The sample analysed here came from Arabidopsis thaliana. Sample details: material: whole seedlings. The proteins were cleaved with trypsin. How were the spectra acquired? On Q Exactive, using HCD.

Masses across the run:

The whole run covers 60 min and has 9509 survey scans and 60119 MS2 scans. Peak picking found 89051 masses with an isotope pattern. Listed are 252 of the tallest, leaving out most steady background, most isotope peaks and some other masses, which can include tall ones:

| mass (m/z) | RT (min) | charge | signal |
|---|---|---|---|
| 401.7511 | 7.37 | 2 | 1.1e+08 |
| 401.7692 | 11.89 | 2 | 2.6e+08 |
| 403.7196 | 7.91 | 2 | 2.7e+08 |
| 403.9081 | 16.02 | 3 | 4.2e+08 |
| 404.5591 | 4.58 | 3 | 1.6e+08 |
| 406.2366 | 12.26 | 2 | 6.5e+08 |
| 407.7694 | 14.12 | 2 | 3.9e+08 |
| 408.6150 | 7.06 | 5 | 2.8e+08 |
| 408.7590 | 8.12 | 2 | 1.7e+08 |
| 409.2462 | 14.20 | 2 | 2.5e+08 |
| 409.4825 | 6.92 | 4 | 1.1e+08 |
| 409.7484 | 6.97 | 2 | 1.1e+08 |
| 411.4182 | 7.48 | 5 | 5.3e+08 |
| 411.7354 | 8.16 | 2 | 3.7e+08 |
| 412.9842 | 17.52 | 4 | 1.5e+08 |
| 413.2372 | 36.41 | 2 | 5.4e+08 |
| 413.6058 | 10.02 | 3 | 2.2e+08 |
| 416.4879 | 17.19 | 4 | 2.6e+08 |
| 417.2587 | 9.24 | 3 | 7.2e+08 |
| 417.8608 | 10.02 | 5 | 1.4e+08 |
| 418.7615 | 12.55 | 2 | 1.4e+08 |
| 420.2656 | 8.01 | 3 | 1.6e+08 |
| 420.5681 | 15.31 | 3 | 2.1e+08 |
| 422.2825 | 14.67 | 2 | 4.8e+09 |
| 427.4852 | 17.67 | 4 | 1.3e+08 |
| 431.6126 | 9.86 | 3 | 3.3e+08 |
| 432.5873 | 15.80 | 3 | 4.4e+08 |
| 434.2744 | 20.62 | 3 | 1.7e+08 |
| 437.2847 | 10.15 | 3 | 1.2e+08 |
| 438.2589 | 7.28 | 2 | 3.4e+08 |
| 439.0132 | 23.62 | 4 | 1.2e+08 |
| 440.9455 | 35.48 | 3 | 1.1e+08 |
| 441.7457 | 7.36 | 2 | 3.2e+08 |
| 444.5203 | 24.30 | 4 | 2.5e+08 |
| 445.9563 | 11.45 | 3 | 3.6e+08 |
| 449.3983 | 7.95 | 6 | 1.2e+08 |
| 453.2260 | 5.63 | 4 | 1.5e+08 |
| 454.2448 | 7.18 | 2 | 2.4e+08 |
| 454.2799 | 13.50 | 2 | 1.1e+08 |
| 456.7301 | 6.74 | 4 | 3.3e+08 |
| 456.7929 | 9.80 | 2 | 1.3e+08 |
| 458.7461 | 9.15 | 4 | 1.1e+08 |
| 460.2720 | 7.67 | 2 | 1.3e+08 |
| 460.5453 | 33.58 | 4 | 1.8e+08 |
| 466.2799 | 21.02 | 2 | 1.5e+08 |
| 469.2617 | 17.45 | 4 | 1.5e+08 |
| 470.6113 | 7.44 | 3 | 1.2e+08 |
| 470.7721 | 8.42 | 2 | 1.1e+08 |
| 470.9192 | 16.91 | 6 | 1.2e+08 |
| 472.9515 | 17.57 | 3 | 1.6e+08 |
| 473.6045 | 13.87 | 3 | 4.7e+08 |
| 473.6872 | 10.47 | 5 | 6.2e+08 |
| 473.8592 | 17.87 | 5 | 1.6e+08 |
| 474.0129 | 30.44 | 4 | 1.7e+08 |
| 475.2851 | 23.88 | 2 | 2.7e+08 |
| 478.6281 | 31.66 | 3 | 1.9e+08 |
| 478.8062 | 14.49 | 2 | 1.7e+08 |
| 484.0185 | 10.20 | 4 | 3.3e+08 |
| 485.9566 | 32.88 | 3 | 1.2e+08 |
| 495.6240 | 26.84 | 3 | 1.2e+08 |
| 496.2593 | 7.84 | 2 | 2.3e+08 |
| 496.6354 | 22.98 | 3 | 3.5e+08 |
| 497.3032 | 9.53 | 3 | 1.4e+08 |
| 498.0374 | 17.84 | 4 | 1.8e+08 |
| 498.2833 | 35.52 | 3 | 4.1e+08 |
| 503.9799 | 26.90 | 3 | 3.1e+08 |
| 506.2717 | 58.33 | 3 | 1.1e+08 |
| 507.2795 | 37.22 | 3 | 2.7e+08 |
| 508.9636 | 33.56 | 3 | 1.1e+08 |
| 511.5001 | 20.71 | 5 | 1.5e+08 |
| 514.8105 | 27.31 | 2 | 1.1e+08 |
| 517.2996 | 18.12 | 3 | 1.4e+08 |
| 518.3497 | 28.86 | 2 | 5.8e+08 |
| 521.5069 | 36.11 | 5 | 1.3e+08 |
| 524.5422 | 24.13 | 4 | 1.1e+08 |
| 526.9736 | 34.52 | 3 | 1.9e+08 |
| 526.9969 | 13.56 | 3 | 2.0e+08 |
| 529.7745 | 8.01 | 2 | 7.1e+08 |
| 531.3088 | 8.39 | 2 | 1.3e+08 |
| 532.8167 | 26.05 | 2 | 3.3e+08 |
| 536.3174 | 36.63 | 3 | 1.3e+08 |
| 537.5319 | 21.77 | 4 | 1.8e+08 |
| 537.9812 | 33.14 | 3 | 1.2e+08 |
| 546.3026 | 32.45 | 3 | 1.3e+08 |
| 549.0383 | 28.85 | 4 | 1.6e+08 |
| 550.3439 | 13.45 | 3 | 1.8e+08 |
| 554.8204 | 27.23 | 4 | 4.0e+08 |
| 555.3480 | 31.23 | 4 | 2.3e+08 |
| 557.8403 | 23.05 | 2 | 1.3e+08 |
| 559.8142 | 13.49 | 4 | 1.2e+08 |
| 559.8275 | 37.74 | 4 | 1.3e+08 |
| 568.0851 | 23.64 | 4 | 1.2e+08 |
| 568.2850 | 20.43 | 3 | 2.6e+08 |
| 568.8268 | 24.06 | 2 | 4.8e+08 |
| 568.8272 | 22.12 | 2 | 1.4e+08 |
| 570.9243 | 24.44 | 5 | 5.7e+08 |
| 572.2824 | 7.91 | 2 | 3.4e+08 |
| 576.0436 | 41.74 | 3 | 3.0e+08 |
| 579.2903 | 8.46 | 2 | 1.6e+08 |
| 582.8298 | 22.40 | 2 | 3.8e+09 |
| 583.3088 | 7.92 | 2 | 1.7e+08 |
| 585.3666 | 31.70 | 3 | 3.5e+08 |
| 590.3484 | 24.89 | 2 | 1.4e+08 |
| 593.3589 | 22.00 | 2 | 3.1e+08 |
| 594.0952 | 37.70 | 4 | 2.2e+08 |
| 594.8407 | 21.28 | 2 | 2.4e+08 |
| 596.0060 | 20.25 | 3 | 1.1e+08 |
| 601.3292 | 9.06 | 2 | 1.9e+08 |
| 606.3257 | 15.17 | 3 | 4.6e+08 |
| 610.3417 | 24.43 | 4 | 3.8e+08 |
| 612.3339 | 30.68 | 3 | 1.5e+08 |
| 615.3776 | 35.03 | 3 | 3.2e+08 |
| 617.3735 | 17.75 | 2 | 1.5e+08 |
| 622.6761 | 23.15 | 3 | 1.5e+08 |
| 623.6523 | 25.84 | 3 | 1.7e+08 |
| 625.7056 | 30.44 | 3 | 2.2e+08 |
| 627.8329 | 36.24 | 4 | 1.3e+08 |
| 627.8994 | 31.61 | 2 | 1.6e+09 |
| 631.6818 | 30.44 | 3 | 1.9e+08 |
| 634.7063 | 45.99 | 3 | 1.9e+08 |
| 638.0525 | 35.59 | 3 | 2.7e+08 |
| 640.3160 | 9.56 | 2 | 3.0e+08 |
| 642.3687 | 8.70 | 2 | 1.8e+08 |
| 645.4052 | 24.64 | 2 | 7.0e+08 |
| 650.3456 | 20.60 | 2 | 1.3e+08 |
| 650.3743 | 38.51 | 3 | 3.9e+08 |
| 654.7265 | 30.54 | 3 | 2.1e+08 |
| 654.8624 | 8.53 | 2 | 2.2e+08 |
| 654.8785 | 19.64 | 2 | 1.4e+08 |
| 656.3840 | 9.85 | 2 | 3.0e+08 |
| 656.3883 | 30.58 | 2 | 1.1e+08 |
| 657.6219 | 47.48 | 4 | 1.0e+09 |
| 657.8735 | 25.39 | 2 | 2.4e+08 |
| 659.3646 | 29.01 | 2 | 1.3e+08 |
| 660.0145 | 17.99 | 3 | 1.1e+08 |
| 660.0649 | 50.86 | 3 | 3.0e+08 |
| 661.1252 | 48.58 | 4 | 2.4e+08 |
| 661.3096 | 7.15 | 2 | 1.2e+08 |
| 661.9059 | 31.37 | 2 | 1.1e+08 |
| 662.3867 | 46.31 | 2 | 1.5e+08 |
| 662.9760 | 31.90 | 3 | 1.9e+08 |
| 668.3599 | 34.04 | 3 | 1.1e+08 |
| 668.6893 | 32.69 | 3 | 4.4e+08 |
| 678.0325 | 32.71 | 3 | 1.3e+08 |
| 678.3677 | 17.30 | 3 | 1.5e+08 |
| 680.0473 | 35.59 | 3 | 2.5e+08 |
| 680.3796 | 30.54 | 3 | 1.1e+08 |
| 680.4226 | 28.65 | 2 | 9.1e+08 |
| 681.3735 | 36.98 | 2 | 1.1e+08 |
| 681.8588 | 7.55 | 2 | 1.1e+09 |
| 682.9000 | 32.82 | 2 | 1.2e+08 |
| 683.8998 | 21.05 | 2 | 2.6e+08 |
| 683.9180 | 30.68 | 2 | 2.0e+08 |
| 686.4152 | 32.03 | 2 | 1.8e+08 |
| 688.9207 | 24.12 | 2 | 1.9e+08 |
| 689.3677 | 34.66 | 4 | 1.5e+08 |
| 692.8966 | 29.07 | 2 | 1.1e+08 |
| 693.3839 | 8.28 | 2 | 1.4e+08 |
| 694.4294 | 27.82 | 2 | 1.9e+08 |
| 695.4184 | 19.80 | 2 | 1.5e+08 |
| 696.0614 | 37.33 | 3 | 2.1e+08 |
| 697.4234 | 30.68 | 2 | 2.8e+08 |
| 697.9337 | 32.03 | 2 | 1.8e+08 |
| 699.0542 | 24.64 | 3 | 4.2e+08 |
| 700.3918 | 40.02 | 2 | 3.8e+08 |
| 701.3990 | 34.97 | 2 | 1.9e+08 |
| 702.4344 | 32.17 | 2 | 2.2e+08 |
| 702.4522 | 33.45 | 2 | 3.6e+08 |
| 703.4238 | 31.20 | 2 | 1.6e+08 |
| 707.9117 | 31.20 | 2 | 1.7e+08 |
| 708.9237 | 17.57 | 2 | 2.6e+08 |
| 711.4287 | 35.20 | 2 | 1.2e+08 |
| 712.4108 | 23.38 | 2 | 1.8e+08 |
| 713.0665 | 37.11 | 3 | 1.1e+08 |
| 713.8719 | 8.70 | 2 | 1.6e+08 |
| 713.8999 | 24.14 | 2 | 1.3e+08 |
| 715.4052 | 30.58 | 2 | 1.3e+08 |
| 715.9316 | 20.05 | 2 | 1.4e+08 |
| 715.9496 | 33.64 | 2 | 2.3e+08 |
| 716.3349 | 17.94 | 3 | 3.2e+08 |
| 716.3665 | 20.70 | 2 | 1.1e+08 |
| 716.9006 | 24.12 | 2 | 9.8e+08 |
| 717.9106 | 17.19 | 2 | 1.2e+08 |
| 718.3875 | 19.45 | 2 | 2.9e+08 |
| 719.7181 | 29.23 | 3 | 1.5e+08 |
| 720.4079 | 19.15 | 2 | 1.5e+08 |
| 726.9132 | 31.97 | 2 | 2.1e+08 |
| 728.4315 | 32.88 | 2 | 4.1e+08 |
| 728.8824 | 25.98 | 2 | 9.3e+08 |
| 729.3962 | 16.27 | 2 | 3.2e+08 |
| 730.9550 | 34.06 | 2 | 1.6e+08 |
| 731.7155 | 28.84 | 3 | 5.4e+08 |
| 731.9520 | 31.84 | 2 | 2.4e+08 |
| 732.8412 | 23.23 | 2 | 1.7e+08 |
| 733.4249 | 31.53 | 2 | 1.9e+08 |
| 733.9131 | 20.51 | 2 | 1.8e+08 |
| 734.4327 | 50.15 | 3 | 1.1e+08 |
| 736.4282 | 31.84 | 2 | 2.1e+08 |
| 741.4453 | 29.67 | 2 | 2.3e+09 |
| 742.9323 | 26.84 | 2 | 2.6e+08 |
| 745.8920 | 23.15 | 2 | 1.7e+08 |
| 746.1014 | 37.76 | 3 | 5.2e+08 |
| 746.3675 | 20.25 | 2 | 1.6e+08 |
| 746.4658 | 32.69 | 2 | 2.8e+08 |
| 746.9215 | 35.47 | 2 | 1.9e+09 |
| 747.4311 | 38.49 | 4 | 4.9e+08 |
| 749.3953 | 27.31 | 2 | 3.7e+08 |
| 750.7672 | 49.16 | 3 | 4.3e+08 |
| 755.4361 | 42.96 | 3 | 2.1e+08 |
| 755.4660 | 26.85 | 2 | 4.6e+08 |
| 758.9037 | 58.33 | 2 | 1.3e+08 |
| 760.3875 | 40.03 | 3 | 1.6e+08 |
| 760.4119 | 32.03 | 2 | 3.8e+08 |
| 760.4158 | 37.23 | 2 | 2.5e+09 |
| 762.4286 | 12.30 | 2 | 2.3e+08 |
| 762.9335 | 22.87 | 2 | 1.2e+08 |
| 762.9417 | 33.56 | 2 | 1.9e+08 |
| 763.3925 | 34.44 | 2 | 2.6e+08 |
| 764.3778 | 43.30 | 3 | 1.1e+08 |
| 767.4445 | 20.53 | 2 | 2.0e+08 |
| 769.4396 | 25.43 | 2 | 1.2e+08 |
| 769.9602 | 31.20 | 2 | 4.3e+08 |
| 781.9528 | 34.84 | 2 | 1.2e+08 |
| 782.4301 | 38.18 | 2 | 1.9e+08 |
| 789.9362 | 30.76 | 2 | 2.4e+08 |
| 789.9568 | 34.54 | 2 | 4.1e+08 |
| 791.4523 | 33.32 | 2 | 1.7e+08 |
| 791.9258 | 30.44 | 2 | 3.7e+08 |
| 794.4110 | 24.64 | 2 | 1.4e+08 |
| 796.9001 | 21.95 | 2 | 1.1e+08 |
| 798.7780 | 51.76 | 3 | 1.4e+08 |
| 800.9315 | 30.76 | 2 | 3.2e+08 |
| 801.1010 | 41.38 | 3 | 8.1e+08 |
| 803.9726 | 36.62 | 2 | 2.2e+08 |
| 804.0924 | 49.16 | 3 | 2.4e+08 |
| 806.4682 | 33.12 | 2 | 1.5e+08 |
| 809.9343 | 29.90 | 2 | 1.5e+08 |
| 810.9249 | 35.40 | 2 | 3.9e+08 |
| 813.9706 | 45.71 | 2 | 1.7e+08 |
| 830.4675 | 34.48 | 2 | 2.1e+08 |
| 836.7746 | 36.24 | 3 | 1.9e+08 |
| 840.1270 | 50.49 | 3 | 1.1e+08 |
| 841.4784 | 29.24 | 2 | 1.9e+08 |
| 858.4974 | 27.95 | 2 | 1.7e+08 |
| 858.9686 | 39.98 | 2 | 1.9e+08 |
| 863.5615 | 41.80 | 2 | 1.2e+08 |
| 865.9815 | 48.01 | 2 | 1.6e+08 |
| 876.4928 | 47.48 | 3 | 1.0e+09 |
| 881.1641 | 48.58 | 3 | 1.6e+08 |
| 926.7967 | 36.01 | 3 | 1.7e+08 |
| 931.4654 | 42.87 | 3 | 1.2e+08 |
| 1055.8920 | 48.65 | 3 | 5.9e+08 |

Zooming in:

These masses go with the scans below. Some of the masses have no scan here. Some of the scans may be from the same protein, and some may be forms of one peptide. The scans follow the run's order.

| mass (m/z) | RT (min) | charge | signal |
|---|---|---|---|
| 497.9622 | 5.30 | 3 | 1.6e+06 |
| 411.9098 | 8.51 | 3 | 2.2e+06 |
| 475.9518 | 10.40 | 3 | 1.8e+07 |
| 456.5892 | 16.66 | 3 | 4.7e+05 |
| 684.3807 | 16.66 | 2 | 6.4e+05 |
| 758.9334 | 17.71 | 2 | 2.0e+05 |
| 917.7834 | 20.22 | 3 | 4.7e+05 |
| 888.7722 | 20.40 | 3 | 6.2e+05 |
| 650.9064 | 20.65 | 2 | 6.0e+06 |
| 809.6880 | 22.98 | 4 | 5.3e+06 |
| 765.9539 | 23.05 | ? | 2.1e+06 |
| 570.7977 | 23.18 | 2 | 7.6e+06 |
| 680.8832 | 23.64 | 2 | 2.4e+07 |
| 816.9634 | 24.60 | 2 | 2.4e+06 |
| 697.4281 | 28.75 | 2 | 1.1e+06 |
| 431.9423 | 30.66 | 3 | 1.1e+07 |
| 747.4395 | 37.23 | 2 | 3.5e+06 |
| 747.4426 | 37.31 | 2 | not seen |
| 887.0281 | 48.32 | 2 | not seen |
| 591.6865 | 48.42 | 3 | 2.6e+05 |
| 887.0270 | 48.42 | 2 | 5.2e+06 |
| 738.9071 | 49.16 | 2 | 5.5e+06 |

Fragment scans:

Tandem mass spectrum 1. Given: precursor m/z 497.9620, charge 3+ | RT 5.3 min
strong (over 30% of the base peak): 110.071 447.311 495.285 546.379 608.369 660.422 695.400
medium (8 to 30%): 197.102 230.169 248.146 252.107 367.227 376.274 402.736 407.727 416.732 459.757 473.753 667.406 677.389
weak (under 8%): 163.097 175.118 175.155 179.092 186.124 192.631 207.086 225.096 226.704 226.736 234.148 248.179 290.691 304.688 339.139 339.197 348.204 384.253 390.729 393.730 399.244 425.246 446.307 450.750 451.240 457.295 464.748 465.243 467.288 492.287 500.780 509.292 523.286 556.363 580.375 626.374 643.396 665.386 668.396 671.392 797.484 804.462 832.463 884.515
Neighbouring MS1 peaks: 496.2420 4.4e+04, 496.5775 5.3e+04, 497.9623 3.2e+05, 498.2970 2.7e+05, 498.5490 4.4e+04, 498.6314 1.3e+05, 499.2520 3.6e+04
Rank 1: [TMT6plex]-HQLSHNVAK[TMT6plex]
Assignment confidence: 99%
Protein: NADH--cytochrome b5 reductase 1 (CBR1, Q9ZNT1)
Matched peaks: 110.071 -> imm(H) | 197.102 -> int(SH-28) | 207.086 -> int(SH-18) | 225.096 -> int(SH) | 230.169 -> whole tag | 248.146 -> b2^2+ | 252.107 -> int(HN) | 304.688 -> b3^2+ | 339.139 -> int(SHN) | 339.197 -> b4-18^2+ | 348.204 -> b4^2+ | 367.227 -> b1 | 376.274 -> y1 | 390.729 -> y5-17^2+ | 399.244 -> y5^2+ | 407.727 -> b5-18^2+ | 416.732 -> b5^2+ | 447.311 -> y2 | 464.748 -> b6-18^2+ | 465.243 -> b6-17^2+ | 467.288 -> a2 | 473.753 -> b6^2+ | 492.287 -> parent-17^3+ | 495.285 -> b2 | 523.286 -> b7^2+ | 546.379 -> y3 | 580.375 -> a3 | 608.369 -> b3 | 643.396 -> y4-17 | 660.422 -> y4 | 667.406 -> a4 | 677.389 -> b4-18 | 695.400 -> b4 | 797.484 -> y5 | 804.462 -> a5 | 832.463 -> b5 | 884.515 -> y6

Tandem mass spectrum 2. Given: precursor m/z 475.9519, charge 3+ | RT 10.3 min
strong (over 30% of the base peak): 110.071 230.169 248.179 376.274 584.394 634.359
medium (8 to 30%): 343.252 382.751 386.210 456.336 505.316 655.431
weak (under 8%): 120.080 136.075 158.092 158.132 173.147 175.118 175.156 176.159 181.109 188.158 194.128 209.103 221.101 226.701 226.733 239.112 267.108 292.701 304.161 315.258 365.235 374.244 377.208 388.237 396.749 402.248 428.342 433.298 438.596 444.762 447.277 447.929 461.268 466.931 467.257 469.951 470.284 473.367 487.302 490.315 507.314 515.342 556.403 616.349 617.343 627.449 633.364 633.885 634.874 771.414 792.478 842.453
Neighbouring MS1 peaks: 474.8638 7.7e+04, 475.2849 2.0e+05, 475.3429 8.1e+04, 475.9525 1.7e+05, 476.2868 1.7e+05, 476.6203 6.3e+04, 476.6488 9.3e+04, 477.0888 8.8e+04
Rank 1: [TMT6plex]-LIQAHEEK[TMT6plex]
Assignment confidence: 99%
Protein: Non-canonical heme oxygenase HOZ, chloroplastic (HOZ, Q8LDU1)
Matched peaks: 110.071 -> imm(H) | 181.109 -> int(AH-28) | 209.103 -> int(AH) | 230.169 -> whole tag | 239.112 -> int(HE-28) | 267.108 -> int(HE) | 315.258 -> a1 | 343.252 -> b1 | 376.274 -> y1 | 377.208 -> y4-18^2+ | 386.210 -> y4^2+ | 388.237 -> b5-17^2+ | 396.749 -> b5^2+ | 428.342 -> a2 | 456.336 -> b2 | 461.268 -> b6^2+ | 469.951 -> parent-18^3+ | 470.284 -> parent-18^3+ isotope | 487.302 -> y2-18 | 505.316 -> y2 | 556.403 -> a3 | 584.394 -> b3 | 616.349 -> y3-18 | 617.343 -> y3-18 isotope | 634.359 -> y3 | 655.431 -> b4 | 771.414 -> y4 | 842.453 -> y5

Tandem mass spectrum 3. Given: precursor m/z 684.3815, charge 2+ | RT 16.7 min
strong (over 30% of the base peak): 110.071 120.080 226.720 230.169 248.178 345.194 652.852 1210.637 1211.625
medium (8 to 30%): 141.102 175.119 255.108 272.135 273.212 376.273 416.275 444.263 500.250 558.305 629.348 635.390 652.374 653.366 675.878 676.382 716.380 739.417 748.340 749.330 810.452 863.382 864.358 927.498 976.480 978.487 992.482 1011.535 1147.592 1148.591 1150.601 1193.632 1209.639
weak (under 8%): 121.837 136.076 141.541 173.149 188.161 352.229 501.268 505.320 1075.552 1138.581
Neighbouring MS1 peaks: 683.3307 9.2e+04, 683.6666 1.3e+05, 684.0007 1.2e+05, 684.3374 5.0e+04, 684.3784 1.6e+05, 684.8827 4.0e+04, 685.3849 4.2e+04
Rank 1: [TMT6plex]-DVNASFEK[TMT6plex]
Assignment confidence: 99%
Protein: SLH domain-containing protein (AN1_LOCUS23128, A0A654G3J9)
Matched peaks: 120.080 -> imm(F) | 230.169 -> whole tag | 345.194 -> b1 | 376.273 -> y1 | 416.275 -> a2 | 444.263 -> b2 | 505.320 -> y2 | 558.305 -> b3 | 629.348 -> b4 | 652.374 -> y3 | 675.878 -> parent-17^2+ | 676.382 -> parent-17^2+ isotope | 716.380 -> b5 | 739.417 -> y4 | 810.452 -> y5 | 992.482 -> b7

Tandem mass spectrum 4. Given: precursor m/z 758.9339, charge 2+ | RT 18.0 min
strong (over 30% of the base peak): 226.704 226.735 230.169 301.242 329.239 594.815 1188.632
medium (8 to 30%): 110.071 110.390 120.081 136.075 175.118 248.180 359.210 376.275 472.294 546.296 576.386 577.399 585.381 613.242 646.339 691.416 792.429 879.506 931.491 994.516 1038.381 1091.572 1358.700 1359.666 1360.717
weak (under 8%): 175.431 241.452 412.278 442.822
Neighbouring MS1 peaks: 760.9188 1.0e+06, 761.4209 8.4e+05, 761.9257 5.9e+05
Rank 1: [TMT6plex]-VPPDSTDSLK[TMT6plex]
Assignment confidence: 99%
Protein: Monothiol glutaredoxin-S15, mitochondrial (GRXS15, Q8LBK6)
Matched peaks: 230.169 -> whole tag | 301.242 -> a1 | 329.239 -> b1 | 376.275 -> y1 | 546.296 -> y8^2+ | 576.386 -> y3 | 577.399 -> y3 isotope | 594.815 -> y9^2+ | 613.242 -> int(PPDSTD) | 691.416 -> y4 | 879.506 -> y6 | 994.516 -> y7 | 1091.572 -> y8 | 1188.632 -> y9

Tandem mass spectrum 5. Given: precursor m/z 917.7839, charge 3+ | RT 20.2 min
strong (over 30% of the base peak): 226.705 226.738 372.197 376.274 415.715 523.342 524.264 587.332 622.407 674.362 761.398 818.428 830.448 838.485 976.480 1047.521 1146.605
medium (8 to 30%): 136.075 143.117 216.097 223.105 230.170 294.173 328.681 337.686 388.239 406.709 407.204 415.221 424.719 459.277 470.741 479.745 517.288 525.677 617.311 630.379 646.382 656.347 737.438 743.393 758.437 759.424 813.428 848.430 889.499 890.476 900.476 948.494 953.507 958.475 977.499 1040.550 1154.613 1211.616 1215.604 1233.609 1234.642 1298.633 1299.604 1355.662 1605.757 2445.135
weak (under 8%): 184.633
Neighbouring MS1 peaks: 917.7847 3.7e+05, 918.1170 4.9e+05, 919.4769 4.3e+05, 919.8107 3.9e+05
Rank 1: [TMT6plex]-SAAQSSSQAVSYGSGNSDTDVFK[TMT6plex]
Assignment confidence: 99%
Protein: Non-canonical heme oxygenase HOZ, chloroplastic (HOZ, Q8LDU1)
Matched peaks: 136.075 -> imm(Y) | 216.097 -> int(QS) | 230.170 -> whole tag | 376.274 -> y1 | 388.239 -> b2 | 459.277 -> b3 | 523.342 -> y2 | 587.332 -> b4 | 622.407 -> y3 | 656.347 -> b5-18 | 674.362 -> b5 | 737.438 -> y4 | 743.393 -> b6-18 | 761.398 -> b6 | 838.485 -> y5 | 848.430 -> b7 | 948.494 -> a8 | 953.507 -> y6 | 958.475 -> b8-18 | 976.480 -> b8 | 977.499 -> b8 isotope | 1040.550 -> y7 | 1047.521 -> b9 | 1146.605 -> b10 | 1154.613 -> y8 | 1211.616 -> y9 | 1215.604 -> b11-18 | 1233.609 -> b11 | 1298.633 -> y10 | 1355.662 -> y11 | 1605.757 -> y13

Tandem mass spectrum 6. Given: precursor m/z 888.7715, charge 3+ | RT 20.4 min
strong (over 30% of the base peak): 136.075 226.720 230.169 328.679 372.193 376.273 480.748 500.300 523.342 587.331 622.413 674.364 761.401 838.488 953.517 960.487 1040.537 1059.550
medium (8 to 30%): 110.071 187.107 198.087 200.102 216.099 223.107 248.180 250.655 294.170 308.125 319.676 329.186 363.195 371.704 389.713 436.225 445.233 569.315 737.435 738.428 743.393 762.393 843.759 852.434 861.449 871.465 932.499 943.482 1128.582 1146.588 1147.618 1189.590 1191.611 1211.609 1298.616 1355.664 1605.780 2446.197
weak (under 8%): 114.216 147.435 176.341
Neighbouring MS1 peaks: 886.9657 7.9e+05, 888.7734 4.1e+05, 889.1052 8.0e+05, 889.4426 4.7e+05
Compared with scan 5, the neutral mass is about 87.04 Da lighter. Recurring here: scan 5's y4, y5, y6, y7, y9, y10, y11 and y13. Moved by the same mass: scan 5's b4 to 500.300 (b3 here), b5 to 587.331 (b4 here), b6 to 674.364 (b5 here), b7 to 761.401 (b6 here), b9 to 960.487 (b8 here).
Rank 1: [TMT6plex]-AAQSSSQAVSYGSGNSDTDVFK[TMT6plex]
Assignment confidence: 99%
Protein: Non-canonical heme oxygenase HOZ, chloroplastic (HOZ, Q8LDU1)
Matched peaks: 136.075 -> imm(Y) | 187.107 -> int(VS) | 198.087 -> int(QS-18) | 200.102 -> int(AQ) | 216.099 -> int(QS) | 230.169 -> whole tag | 308.125 -> int(SYG) | 376.273 -> y1 | 500.300 -> b3 | 523.342 -> y2 | 569.315 -> b4-18 | 587.331 -> b4 | 622.413 -> y3 | 674.364 -> b5 | 737.435 -> y4 | 738.428 -> y4 isotope | 743.393 -> b6-18 | 761.401 -> b6 | 762.393 -> b6 isotope | 838.488 -> y5 | 932.499 -> a8 | 943.482 -> b8-17 | 953.517 -> y6 | 960.487 -> b8 | 1040.537 -> y7 | 1059.550 -> b9 | 1128.582 -> b10-18 | 1146.588 -> b10 | 1211.609 -> y9 | 1298.616 -> y10 | 1355.664 -> y11 | 1605.780 -> y13

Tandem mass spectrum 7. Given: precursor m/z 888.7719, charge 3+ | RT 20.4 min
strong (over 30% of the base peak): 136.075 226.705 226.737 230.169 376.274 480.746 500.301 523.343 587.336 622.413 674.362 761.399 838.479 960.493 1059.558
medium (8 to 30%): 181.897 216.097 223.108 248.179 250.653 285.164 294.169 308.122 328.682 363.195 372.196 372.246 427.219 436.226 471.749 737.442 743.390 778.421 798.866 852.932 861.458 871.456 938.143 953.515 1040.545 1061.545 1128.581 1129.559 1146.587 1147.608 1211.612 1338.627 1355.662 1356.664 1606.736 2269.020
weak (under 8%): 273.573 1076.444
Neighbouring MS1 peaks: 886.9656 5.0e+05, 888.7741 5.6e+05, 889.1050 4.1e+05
Same precursor as scan 6 and at about the same time. Recurring here: that scan's y2, y3, y4, y5, y6, y7, y9 and y11.
Rank 1: [TMT6plex]-AAQSSSQAVSYGSGNSDTDVFK[TMT6plex]
Assignment confidence: 99%
Protein: Non-canonical heme oxygenase HOZ, chloroplastic (HOZ, Q8LDU1)
Matched peaks: 136.075 -> imm(Y) | 216.097 -> int(QS) | 230.169 -> whole tag | 308.122 -> int(SYG) | 372.246 -> b2 | 376.274 -> y1 | 500.301 -> b3 | 523.343 -> y2 | 587.336 -> b4 | 622.413 -> y3 | 674.362 -> b5 | 737.442 -> y4 | 743.390 -> b6-18 | 761.399 -> b6 | 838.479 -> y5 | 871.456 -> b7-18 | 953.515 -> y6 | 960.493 -> b8 | 1040.545 -> y7 | 1059.558 -> b9 | 1128.581 -> b10-18 | 1129.559 -> b10-17 | 1146.587 -> b10 | 1147.608 -> b10 isotope | 1211.612 -> y9 | 1338.627 -> y11-17 | 1355.662 -> y11 | 1356.664 -> y11 isotope

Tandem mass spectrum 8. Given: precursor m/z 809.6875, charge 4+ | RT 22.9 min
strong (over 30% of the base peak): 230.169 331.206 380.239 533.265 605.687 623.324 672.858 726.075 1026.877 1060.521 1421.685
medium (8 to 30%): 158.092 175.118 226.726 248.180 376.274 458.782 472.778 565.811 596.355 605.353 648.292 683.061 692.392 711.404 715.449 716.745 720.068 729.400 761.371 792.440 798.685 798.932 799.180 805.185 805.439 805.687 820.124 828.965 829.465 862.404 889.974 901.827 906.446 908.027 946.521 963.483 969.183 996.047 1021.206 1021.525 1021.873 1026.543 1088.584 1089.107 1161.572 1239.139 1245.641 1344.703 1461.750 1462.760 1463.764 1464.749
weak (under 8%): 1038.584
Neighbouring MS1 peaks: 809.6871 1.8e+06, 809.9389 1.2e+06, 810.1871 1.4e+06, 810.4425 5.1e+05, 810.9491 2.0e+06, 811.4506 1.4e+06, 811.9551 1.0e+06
Rank 1: [TMT6plex]-GK[TMT6plex]DGQGEDVIK[TMT6plex]PYTPTTLDSDVGR
Assignment confidence: 99%
Protein: NADH--cytochrome b5 reductase 1 (CBR1, Q9ZNT1)
Matched peaks: 158.092 -> y1-17 | 175.118 -> y1 | 230.169 -> whole tag | 331.206 -> y3 | 380.239 -> b3^2+ | 472.778 -> b5^2+ | 533.265 -> y5 | 565.811 -> b7^2+ | 605.687 -> b11^3+ | 623.324 -> b8^2+ | 648.292 -> y6 | 672.858 -> b9^2+ | 692.392 -> b13^3+ | 726.075 -> b14^3+ | 729.400 -> b10^2+ | 761.371 -> y7 | 805.185 -> parent-18^4+ | 805.439 -> parent-18^4+ isotope | 805.687 -> parent-18^4+ 2nd isotope | 889.974 -> y14^2+ | 901.827 -> b19^3+ | 908.027 -> b11^2+ | 946.521 -> y15^2+ | 969.183 -> b21^3+ | 996.047 -> y16^2+ | 1021.206 -> b23^3+ | 1021.525 -> b23^3+ isotope | 1021.873 -> b23^3+ 2nd isotope | 1060.521 -> y10 | 1161.572 -> y11 | 1239.139 -> y21^2+ | 1245.641 -> b8 | 1344.703 -> b9 | 1421.685 -> y13

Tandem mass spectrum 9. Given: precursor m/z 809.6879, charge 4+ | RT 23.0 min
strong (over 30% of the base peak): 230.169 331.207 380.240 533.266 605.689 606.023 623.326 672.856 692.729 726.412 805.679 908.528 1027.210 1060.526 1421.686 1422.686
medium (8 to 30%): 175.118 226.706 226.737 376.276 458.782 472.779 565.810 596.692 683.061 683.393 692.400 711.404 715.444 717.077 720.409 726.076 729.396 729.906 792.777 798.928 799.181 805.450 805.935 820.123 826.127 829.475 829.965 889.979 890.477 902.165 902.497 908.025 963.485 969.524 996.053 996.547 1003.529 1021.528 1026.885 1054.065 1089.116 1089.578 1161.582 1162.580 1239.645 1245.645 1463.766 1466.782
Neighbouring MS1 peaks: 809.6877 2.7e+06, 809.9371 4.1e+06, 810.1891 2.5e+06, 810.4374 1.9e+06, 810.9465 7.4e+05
The same precursor as scan 8 and at about the same time. The peaks in common include scan 8's y1, y3, y5, y10, y11, y13, y14^2+ and y16^2+.
Rank 1: [TMT6plex]-GK[TMT6plex]DGQGEDVIK[TMT6plex]PYTPTTLDSDVGR
Assignment confidence: 99%
Protein: NADH--cytochrome b5 reductase 1 (CBR1, Q9ZNT1)
Matched peaks: 175.118 -> y1 | 230.169 -> whole tag | 331.207 -> y3 | 380.240 -> b3^2+ | 472.779 -> b5^2+ | 533.266 -> y5 | 565.810 -> b7^2+ | 605.689 -> b11^3+ | 606.023 -> b11^3+ isotope | 623.326 -> b8^2+ | 672.856 -> b9^2+ | 692.400 -> b13^3+ | 692.729 -> b13^3+ isotope | 720.409 -> b10-18^2+ | 726.076 -> b14^3+ | 726.412 -> b14^3+ isotope | 729.396 -> b10^2+ | 729.906 -> b10^2+ isotope | 889.979 -> y14^2+ | 890.477 -> y14^2+ isotope | 908.025 -> b11^2+ | 908.528 -> b11^2+ isotope | 963.485 -> y9 | 996.053 -> y16^2+ | 996.547 -> y16^2+ isotope | 1060.526 -> y10 | 1161.582 -> y11 | 1162.580 -> y11 isotope | 1245.645 -> b8 | 1421.686 -> y13 | 1422.686 -> y13 isotope | 1466.782 -> y23-17^2+

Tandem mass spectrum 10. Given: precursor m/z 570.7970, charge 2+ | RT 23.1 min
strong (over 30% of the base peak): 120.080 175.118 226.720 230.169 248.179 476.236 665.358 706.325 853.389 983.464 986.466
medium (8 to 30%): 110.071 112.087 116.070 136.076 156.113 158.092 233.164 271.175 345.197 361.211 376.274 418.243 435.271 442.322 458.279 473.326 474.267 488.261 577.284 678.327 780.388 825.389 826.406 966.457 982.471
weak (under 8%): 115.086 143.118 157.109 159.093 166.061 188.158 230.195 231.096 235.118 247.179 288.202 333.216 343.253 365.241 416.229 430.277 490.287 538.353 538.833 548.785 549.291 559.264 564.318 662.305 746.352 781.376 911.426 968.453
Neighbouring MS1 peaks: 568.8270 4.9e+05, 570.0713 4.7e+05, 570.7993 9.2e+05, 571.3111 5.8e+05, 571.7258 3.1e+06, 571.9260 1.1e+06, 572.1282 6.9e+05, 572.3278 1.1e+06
Rank 1: [TMT6plex]-MDTEFLR
Assignment confidence: 99%
Protein: NADH--cytochrome b5 reductase 1 (CBR1, Q9ZNT1)
Matched peaks: 112.087 -> imm(R-17) | 120.080 -> imm(F) | 157.109 -> y1-18 | 158.092 -> y1-17 | 159.093 -> y1-17 isotope | 175.118 -> y1 | 230.169 -> whole tag | 231.096 -> int(TE) | 271.175 -> y2-17 | 288.202 -> y2 | 333.216 -> a1 | 361.211 -> b1 | 418.243 -> y3-17 | 435.271 -> y3 | 476.236 -> b2 | 549.291 -> a3 | 559.264 -> b3-18 | 564.318 -> y4 | 577.284 -> b3 | 665.358 -> y5 | 678.327 -> a4 | 706.325 -> b4 | 780.388 -> y6 | 825.389 -> a5 | 853.389 -> b5

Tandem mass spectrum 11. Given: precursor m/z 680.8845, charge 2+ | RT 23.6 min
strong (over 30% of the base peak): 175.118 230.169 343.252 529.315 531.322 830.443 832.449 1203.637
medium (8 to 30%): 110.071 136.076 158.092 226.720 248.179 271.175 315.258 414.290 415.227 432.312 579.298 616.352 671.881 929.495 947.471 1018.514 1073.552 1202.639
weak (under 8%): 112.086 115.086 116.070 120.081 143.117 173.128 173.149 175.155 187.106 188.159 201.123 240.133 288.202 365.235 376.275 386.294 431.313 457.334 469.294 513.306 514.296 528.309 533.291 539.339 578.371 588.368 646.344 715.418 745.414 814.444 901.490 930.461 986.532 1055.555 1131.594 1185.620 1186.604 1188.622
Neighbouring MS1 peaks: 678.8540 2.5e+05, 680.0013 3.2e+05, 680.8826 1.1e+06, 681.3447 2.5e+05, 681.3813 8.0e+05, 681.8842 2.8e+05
Rank 1: [TMT6plex]-LAN[Deamidated]SVDVGSLR
Assignment confidence: 99%
Protein: Cytochrome b-c1 complex subunit Rieske-1, mitochondrial (UCR1-1, Q94JS0) (or a close relative)
Matched peaks: 112.086 -> imm(R-17) | 158.092 -> y1-17 | 173.128 -> int(SL-28) | 175.118 -> y1 | 187.106 -> int(SV) | 201.123 -> int(SL) | 230.169 -> whole tag | 271.175 -> y2-17 | 288.202 -> y2 | 315.258 -> a1 | 343.252 -> b1 | 386.294 -> a2 | 414.290 -> b2 | 415.227 -> y4-17 | 513.306 -> y5-18 | 514.296 -> y5-17 | 529.315 -> b3 | 531.322 -> y5 | 616.352 -> b4 | 646.344 -> y6 | 671.881 -> parent-18^2+ | 715.418 -> b5 | 745.414 -> y7 | 814.444 -> y8-18 | 830.443 -> b6 | 832.449 -> y8 | 930.461 -> y9-17 | 947.471 -> y9 | 986.532 -> b8 | 1018.514 -> y10 | 1055.555 -> b9-18 | 1073.552 -> b9

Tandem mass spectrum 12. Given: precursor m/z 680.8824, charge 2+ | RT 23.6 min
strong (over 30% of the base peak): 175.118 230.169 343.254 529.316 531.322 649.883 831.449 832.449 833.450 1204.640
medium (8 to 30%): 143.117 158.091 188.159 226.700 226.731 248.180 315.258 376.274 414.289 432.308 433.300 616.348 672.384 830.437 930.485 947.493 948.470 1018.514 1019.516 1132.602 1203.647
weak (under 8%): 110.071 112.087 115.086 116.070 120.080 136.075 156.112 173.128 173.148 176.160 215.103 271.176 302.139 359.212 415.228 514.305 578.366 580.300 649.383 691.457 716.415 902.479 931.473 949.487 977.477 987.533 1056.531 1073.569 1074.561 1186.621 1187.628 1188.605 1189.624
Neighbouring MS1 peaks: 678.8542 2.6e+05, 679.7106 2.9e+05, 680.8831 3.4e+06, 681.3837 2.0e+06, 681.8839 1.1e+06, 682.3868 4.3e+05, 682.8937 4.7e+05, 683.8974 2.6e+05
Same precursor as scan 11 and at about the same time. Recurring here: scan 11's b3, b4, b6, b9, y1, y5, y8 and y10.
Rank 1: [TMT6plex]-LAN[Deamidated]SVDVGSLR
Assignment confidence: 99%
Protein: Cytochrome b-c1 complex subunit Rieske-1, mitochondrial (UCR1-1, Q94JS0) (or a close relative)
Matched peaks: 112.087 -> imm(R-17) | 158.091 -> y1-17 | 175.118 -> y1 | 215.103 -> int(VD) | 230.169 -> whole tag | 271.176 -> y2-17 | 315.258 -> a1 | 343.254 -> b1 | 414.289 -> b2 | 415.228 -> y4-17 | 529.316 -> b3 | 531.322 -> y5 | 616.348 -> b4 | 830.437 -> b6 | 832.449 -> y8 | 1018.514 -> y10 | 1056.531 -> b9-17 | 1073.569 -> b9

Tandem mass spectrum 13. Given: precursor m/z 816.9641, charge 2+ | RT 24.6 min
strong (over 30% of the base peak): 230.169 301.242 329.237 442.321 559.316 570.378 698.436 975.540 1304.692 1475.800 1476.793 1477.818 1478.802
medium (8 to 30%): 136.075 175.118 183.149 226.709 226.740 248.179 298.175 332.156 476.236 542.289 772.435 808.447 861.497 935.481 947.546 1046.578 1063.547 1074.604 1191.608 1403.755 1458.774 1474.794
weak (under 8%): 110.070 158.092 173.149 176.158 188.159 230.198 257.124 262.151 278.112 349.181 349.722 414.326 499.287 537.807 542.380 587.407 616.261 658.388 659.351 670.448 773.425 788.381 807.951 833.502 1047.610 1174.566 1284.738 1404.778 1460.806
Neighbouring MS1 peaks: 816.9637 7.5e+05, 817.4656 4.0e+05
Rank 1: [TMT6plex]-VLQQYNVPISSR
Assignment confidence: 99%
Protein: Monothiol glutaredoxin-S15, mitochondrial (GRXS15, Q8LBK6)
Matched peaks: 136.075 -> imm(Y) | 158.092 -> y1-17 | 175.118 -> y1 | 230.169 -> whole tag | 257.124 -> int(QQ) | 262.151 -> y2 | 278.112 -> int(YN) | 298.175 -> int(PIS) | 301.242 -> a1 | 329.237 -> b1 | 332.156 -> y3-17 | 349.181 -> y3 | 414.326 -> a2 | 442.321 -> b2 | 542.289 -> y5-17 | 542.380 -> a3 | 559.316 -> y5 | 570.378 -> b3 | 658.388 -> y6 | 670.448 -> a4 | 698.436 -> b4 | 807.951 -> parent-18^2+ | 808.447 -> parent-17^2+ | 833.502 -> a5 | 861.497 -> b5 | 935.481 -> y8 | 947.546 -> a6 | 975.540 -> b6 | 1063.547 -> y9 | 1074.604 -> b7 | 1191.608 -> y10 | 1284.738 -> b9 | 1304.692 -> y11

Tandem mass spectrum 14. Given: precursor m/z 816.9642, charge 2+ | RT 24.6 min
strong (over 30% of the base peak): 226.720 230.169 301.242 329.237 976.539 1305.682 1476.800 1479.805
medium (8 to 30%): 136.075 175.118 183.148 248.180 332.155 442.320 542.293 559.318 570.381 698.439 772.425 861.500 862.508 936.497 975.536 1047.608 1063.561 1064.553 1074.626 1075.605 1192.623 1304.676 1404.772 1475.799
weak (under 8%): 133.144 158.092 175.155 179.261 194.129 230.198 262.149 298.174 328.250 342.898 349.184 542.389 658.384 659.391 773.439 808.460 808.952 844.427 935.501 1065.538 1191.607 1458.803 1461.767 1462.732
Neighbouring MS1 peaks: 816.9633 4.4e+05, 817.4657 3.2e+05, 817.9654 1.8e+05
The same precursor as scan 13 and at about the same time. Recurring here: scan 13's y2, y3, y5, y6, y8, y9, y10 and y11.
Rank 1: [TMT6plex]-VLQQYNVPISSR
Assignment confidence: 99%
Protein: Monothiol glutaredoxin-S15, mitochondrial (GRXS15, Q8LBK6)
Matched peaks: 136.075 -> imm(Y) | 158.092 -> y1-17 | 175.118 -> y1 | 230.169 -> whole tag | 262.149 -> y2 | 298.174 -> int(PIS) | 301.242 -> a1 | 329.237 -> b1 | 332.155 -> y3-17 | 349.184 -> y3 | 442.320 -> b2 | 542.293 -> y5-17 | 542.389 -> a3 | 559.318 -> y5 | 570.381 -> b3 | 658.384 -> y6 | 698.439 -> b4 | 772.425 -> y7 | 773.439 -> y7 isotope | 808.460 -> parent-17^2+ | 808.952 -> parent-17^2+ isotope | 861.500 -> b5 | 935.501 -> y8 | 975.536 -> b6 | 1063.561 -> y9 | 1064.553 -> y9 isotope | 1074.626 -> b7 | 1191.607 -> y10 | 1304.676 -> y11 | 1458.803 -> b11

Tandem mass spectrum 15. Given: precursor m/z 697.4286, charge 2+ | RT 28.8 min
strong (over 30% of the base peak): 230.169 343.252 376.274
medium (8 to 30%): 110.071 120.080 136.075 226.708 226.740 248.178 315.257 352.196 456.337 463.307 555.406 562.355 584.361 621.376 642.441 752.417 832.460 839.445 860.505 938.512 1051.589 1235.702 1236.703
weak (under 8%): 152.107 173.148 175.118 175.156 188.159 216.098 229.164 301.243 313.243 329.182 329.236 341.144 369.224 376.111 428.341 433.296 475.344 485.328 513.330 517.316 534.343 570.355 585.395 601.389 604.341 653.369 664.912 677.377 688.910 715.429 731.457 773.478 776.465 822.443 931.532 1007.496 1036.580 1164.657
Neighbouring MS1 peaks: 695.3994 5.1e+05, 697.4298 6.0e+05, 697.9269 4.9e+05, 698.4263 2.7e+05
Rank 1: [TMT6plex]-LIVSMSASK[TMT6plex]
Assignment confidence: 99%
Protein: Cytochrome b-c1 complex subunit Rieske-1, mitochondrial (UCR1-1, Q94JS0) (or a close relative)
Matched peaks: 230.169 -> whole tag | 315.257 -> a1 | 343.252 -> b1 | 376.274 -> y1 | 428.341 -> a2 | 456.337 -> b2 | 463.307 -> y2 | 517.316 -> y3-17 | 534.343 -> y3 | 555.406 -> b3 | 604.341 -> y4-17 | 621.376 -> y4 | 642.441 -> b4 | 688.910 -> parent-17^2+ | 752.417 -> y5 | 773.478 -> b5 | 839.445 -> y6 | 860.505 -> b6 | 931.532 -> b7 | 938.512 -> y7 | 1051.589 -> y8

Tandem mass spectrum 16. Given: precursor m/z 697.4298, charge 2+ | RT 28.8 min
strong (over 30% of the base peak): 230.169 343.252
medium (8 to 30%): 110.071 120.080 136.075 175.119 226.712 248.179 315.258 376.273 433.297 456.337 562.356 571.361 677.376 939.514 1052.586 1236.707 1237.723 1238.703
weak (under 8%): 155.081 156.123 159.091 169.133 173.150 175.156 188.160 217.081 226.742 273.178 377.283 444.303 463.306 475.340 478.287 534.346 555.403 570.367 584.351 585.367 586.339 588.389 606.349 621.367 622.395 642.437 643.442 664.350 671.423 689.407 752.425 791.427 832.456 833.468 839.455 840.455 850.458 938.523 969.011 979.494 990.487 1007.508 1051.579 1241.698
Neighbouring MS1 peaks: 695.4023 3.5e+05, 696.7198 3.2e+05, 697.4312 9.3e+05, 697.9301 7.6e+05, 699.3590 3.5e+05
Same precursor as scan 15 and at about the same time. Shared peaks include scan 15's y1, y2, y3, y4, y5, y6, y7 and y8.
Rank 1: [TMT6plex]-LIVSMSASK[TMT6plex]
Assignment confidence: 90%
Protein: Cytochrome b-c1 complex subunit Rieske-1, mitochondrial (UCR1-1, Q94JS0) (or a close relative)
Matched peaks: 230.169 -> whole tag | 315.258 -> a1 | 343.252 -> b1 | 376.273 -> y1 | 377.283 -> y1 isotope | 456.337 -> b2 | 463.306 -> y2 | 534.346 -> y3 | 555.403 -> b3 | 621.367 -> y4 | 642.437 -> b4 | 752.425 -> y5 | 839.455 -> y6 | 938.523 -> y7 | 1051.579 -> y8

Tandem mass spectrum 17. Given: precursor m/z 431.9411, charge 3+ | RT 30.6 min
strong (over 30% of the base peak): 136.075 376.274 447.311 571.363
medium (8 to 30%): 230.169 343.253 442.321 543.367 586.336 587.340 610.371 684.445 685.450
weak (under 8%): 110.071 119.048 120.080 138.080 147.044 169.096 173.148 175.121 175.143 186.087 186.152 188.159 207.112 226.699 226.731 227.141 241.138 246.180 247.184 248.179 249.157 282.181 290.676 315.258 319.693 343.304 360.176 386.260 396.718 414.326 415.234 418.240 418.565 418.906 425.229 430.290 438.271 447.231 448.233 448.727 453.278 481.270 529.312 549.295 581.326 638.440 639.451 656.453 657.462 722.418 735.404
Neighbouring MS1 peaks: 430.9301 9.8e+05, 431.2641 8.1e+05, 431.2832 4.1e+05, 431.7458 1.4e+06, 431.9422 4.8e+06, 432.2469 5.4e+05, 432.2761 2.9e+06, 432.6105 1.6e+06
Rank 1: unassigned

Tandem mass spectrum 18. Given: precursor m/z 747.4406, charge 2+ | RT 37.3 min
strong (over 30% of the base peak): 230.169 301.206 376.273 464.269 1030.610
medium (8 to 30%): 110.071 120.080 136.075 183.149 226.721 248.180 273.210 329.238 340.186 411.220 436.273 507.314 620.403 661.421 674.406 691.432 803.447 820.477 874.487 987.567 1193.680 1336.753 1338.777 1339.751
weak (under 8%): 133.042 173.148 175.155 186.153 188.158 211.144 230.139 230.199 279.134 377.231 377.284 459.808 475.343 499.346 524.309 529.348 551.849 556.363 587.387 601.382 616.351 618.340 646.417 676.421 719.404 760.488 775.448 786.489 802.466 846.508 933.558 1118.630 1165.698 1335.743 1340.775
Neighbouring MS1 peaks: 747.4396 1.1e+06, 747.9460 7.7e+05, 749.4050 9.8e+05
Rank 1: [TMT6plex]-AYPLEAIMK[TMT6plex]
Assignment confidence: 99%
Protein: Radical SAM superfamily protein (At2g39670, F4IVY6)
Matched peaks: 136.075 -> imm(Y) | 183.149 -> int(PL-28) | 211.144 -> int(PL) | 230.169 -> whole tag | 273.210 -> a1 | 301.206 -> b1 | 340.186 -> int(PLE) | 376.273 -> y1 | 411.220 -> int(PLEA) | 436.273 -> a2 | 464.269 -> b2 | 507.314 -> y2 | 524.309 -> int(PLEAI) | 620.403 -> y3 | 646.417 -> a4 | 674.406 -> b4 | 691.432 -> y4 | 775.448 -> a5 | 802.466 -> y5-18 | 803.447 -> b5 | 820.477 -> y5 | 874.487 -> b6 | 933.558 -> y6 | 987.567 -> b7 | 1030.610 -> y7 | 1193.680 -> y8

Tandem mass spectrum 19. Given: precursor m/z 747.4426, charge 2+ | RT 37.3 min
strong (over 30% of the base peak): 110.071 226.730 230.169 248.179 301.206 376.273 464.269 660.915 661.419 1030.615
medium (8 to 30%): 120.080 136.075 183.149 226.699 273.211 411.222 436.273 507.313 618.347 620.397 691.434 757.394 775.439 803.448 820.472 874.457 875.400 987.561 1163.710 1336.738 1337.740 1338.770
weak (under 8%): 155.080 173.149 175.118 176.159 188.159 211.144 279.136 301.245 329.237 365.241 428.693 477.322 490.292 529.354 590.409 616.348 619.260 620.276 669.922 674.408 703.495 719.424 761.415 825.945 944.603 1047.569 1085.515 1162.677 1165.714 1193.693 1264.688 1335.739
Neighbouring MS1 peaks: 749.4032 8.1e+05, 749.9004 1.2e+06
The same precursor as scan 18 and at about the same time. The peaks in common include that scan's b5, b7, y1, y2, y3, y4, y5 and y7.
Rank 1: [TMT6plex]-AYPLEAIMK[TMT6plex]
Assignment confidence: 99%
Protein: Radical SAM superfamily protein (At2g39670, F4IVY6)
Matched peaks: 136.075 -> imm(Y) | 230.169 -> whole tag | 273.211 -> a1 | 301.206 -> b1 | 376.273 -> y1 | 411.222 -> int(PLEA) | 436.273 -> a2 | 464.269 -> b2 | 490.292 -> y2-17 | 507.313 -> y2 | 620.397 -> y3 | 674.408 -> b4 | 691.434 -> y4 | 803.448 -> b5 | 820.472 -> y5 | 987.561 -> b7 | 1030.615 -> y7

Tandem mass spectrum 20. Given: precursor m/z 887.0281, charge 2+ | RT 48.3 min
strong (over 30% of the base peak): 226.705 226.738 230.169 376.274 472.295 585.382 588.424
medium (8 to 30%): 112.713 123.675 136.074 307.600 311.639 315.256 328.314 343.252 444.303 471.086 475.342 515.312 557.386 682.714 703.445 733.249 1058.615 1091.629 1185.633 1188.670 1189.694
Rank 1: [TMT6plex]-IELPTWTDIVK[TMT6plex]
Assignment confidence: 99%
Protein: Small ribosomal subunit protein eS19z (RPS19A, Q9SGA6)
Matched peaks: 230.169 -> whole tag | 315.256 -> a1 | 343.252 -> b1 | 376.274 -> y1 | 444.303 -> a2 | 472.295 -> b2 | 475.342 -> y2 | 557.386 -> a3 | 585.382 -> b3 | 588.424 -> y3 | 703.445 -> y4 | 1091.629 -> y7 | 1185.633 -> b8 | 1188.670 -> y8

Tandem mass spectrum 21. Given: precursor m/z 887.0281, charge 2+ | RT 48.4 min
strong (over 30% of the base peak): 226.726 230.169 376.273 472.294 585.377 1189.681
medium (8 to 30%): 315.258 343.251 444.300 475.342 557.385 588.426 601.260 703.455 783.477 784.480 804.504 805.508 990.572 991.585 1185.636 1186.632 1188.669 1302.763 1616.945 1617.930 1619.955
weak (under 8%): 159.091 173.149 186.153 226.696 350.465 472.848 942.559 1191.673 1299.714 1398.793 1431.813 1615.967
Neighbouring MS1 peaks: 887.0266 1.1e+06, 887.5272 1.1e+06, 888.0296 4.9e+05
Same precursor as scan 20 and at about the same time. Recurring here: that scan's b2, b3, b8, y1, y2, y3, y4 and y8.
Rank 1: [TMT6plex]-IELPTWTDIVK[TMT6plex]
Assignment confidence: 99%
Protein: Small ribosomal subunit protein eS19z (RPS19A, Q9SGA6)
Matched peaks: 159.091 -> imm(W) | 230.169 -> whole tag | 315.258 -> a1 | 343.251 -> b1 | 376.273 -> y1 | 444.300 -> a2 | 472.294 -> b2 | 475.342 -> y2 | 557.385 -> a3 | 585.377 -> b3 | 588.426 -> y3 | 601.260 -> int(PTWTD) | 703.455 -> y4 | 783.477 -> b5 | 804.504 -> y5 | 990.572 -> y6 | 1185.636 -> b8 | 1188.669 -> y8

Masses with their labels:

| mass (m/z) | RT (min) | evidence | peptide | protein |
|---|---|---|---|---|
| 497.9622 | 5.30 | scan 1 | [TMT6plex]-HQLSHNVAK[TMT6plex] | CBR1 |
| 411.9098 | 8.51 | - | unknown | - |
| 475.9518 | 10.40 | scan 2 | [TMT6plex]-LIQAHEEK[TMT6plex] | HOZ |
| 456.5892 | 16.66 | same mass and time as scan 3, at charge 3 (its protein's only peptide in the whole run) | [TMT6plex]-DVNASFEK[TMT6plex] | SLH domain-containing protein (A0A654G3J9) (rests on one peptide) |
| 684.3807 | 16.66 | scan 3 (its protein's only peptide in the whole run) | [TMT6plex]-DVNASFEK[TMT6plex] | SLH domain-containing protein (A0A654G3J9) (rests on one peptide) |
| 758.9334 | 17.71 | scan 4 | [TMT6plex]-VPPDSTDSLK[TMT6plex] | GRXS15 |
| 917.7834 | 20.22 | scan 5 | [TMT6plex]-SAAQSSSQAVSYGSGNSDTDVFK[TMT6plex] | HOZ |
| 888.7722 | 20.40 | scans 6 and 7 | [TMT6plex]-AAQSSSQAVSYGSGNSDTDVFK[TMT6plex] | HOZ |
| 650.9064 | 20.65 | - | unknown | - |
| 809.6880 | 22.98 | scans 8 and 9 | [TMT6plex]-GK[TMT6plex]DGQGEDVIK[TMT6plex]PYTPTTLDSDVGR | CBR1 |
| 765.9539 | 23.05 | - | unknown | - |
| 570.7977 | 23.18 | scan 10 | [TMT6plex]-MDTEFLR | CBR1 |
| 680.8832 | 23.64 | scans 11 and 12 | [TMT6plex]-LAN[Deamidated]SVDVGSLR | UCR1-1 (or a close relative) |
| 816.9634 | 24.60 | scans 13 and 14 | [TMT6plex]-VLQQYNVPISSR | GRXS15 |
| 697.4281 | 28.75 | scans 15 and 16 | [TMT6plex]-LIVSMSASK[TMT6plex] | UCR1-1 (or a close relative) |
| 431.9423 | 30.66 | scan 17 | unknown | - |
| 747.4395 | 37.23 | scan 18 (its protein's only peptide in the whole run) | [TMT6plex]-AYPLEAIMK[TMT6plex] | Radical SAM superfamily protein (F4IVY6) (rests on one peptide) |
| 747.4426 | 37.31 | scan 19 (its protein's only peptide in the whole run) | [TMT6plex]-AYPLEAIMK[TMT6plex] | Radical SAM superfamily protein (F4IVY6) (rests on one peptide) |
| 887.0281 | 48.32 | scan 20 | [TMT6plex]-IELPTWTDIVK[TMT6plex] | RPS19A |
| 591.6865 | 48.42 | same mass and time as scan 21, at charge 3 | [TMT6plex]-IELPTWTDIVK[TMT6plex] | RPS19A |
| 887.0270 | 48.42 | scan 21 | [TMT6plex]-IELPTWTDIVK[TMT6plex] | RPS19A |
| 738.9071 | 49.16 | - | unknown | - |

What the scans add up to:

- Scans 1, 8, 9 and 10: 3 peptides of NADH--cytochrome b5 reductase 1 (CBR1, Q9ZNT1). These scans cover residues 1-7, 56-64 and 88-111 of its 281 residues.
- Scans 2, 5, 6 and 7: 3 peptides of Non-canonical heme oxygenase HOZ, chloroplastic (HOZ, Q8LDU1). These scans cover residues 47-77 of its 321 residues.
- Scans 4, 13 and 14: 2 peptides of Monothiol glutaredoxin-S15, mitochondrial (GRXS15, Q8LBK6). These scans cover residues 57-66 and 100-111 of its 169 residues.
- Scans 11, 12, 15 and 16: 2 peptides of Cytochrome b-c1 complex subunit Rieske-1, mitochondrial (UCR1-1, Q94JS0). These scans cover residues 134-142 and 184-194 of its 272 residues. Each could also come from a close relative.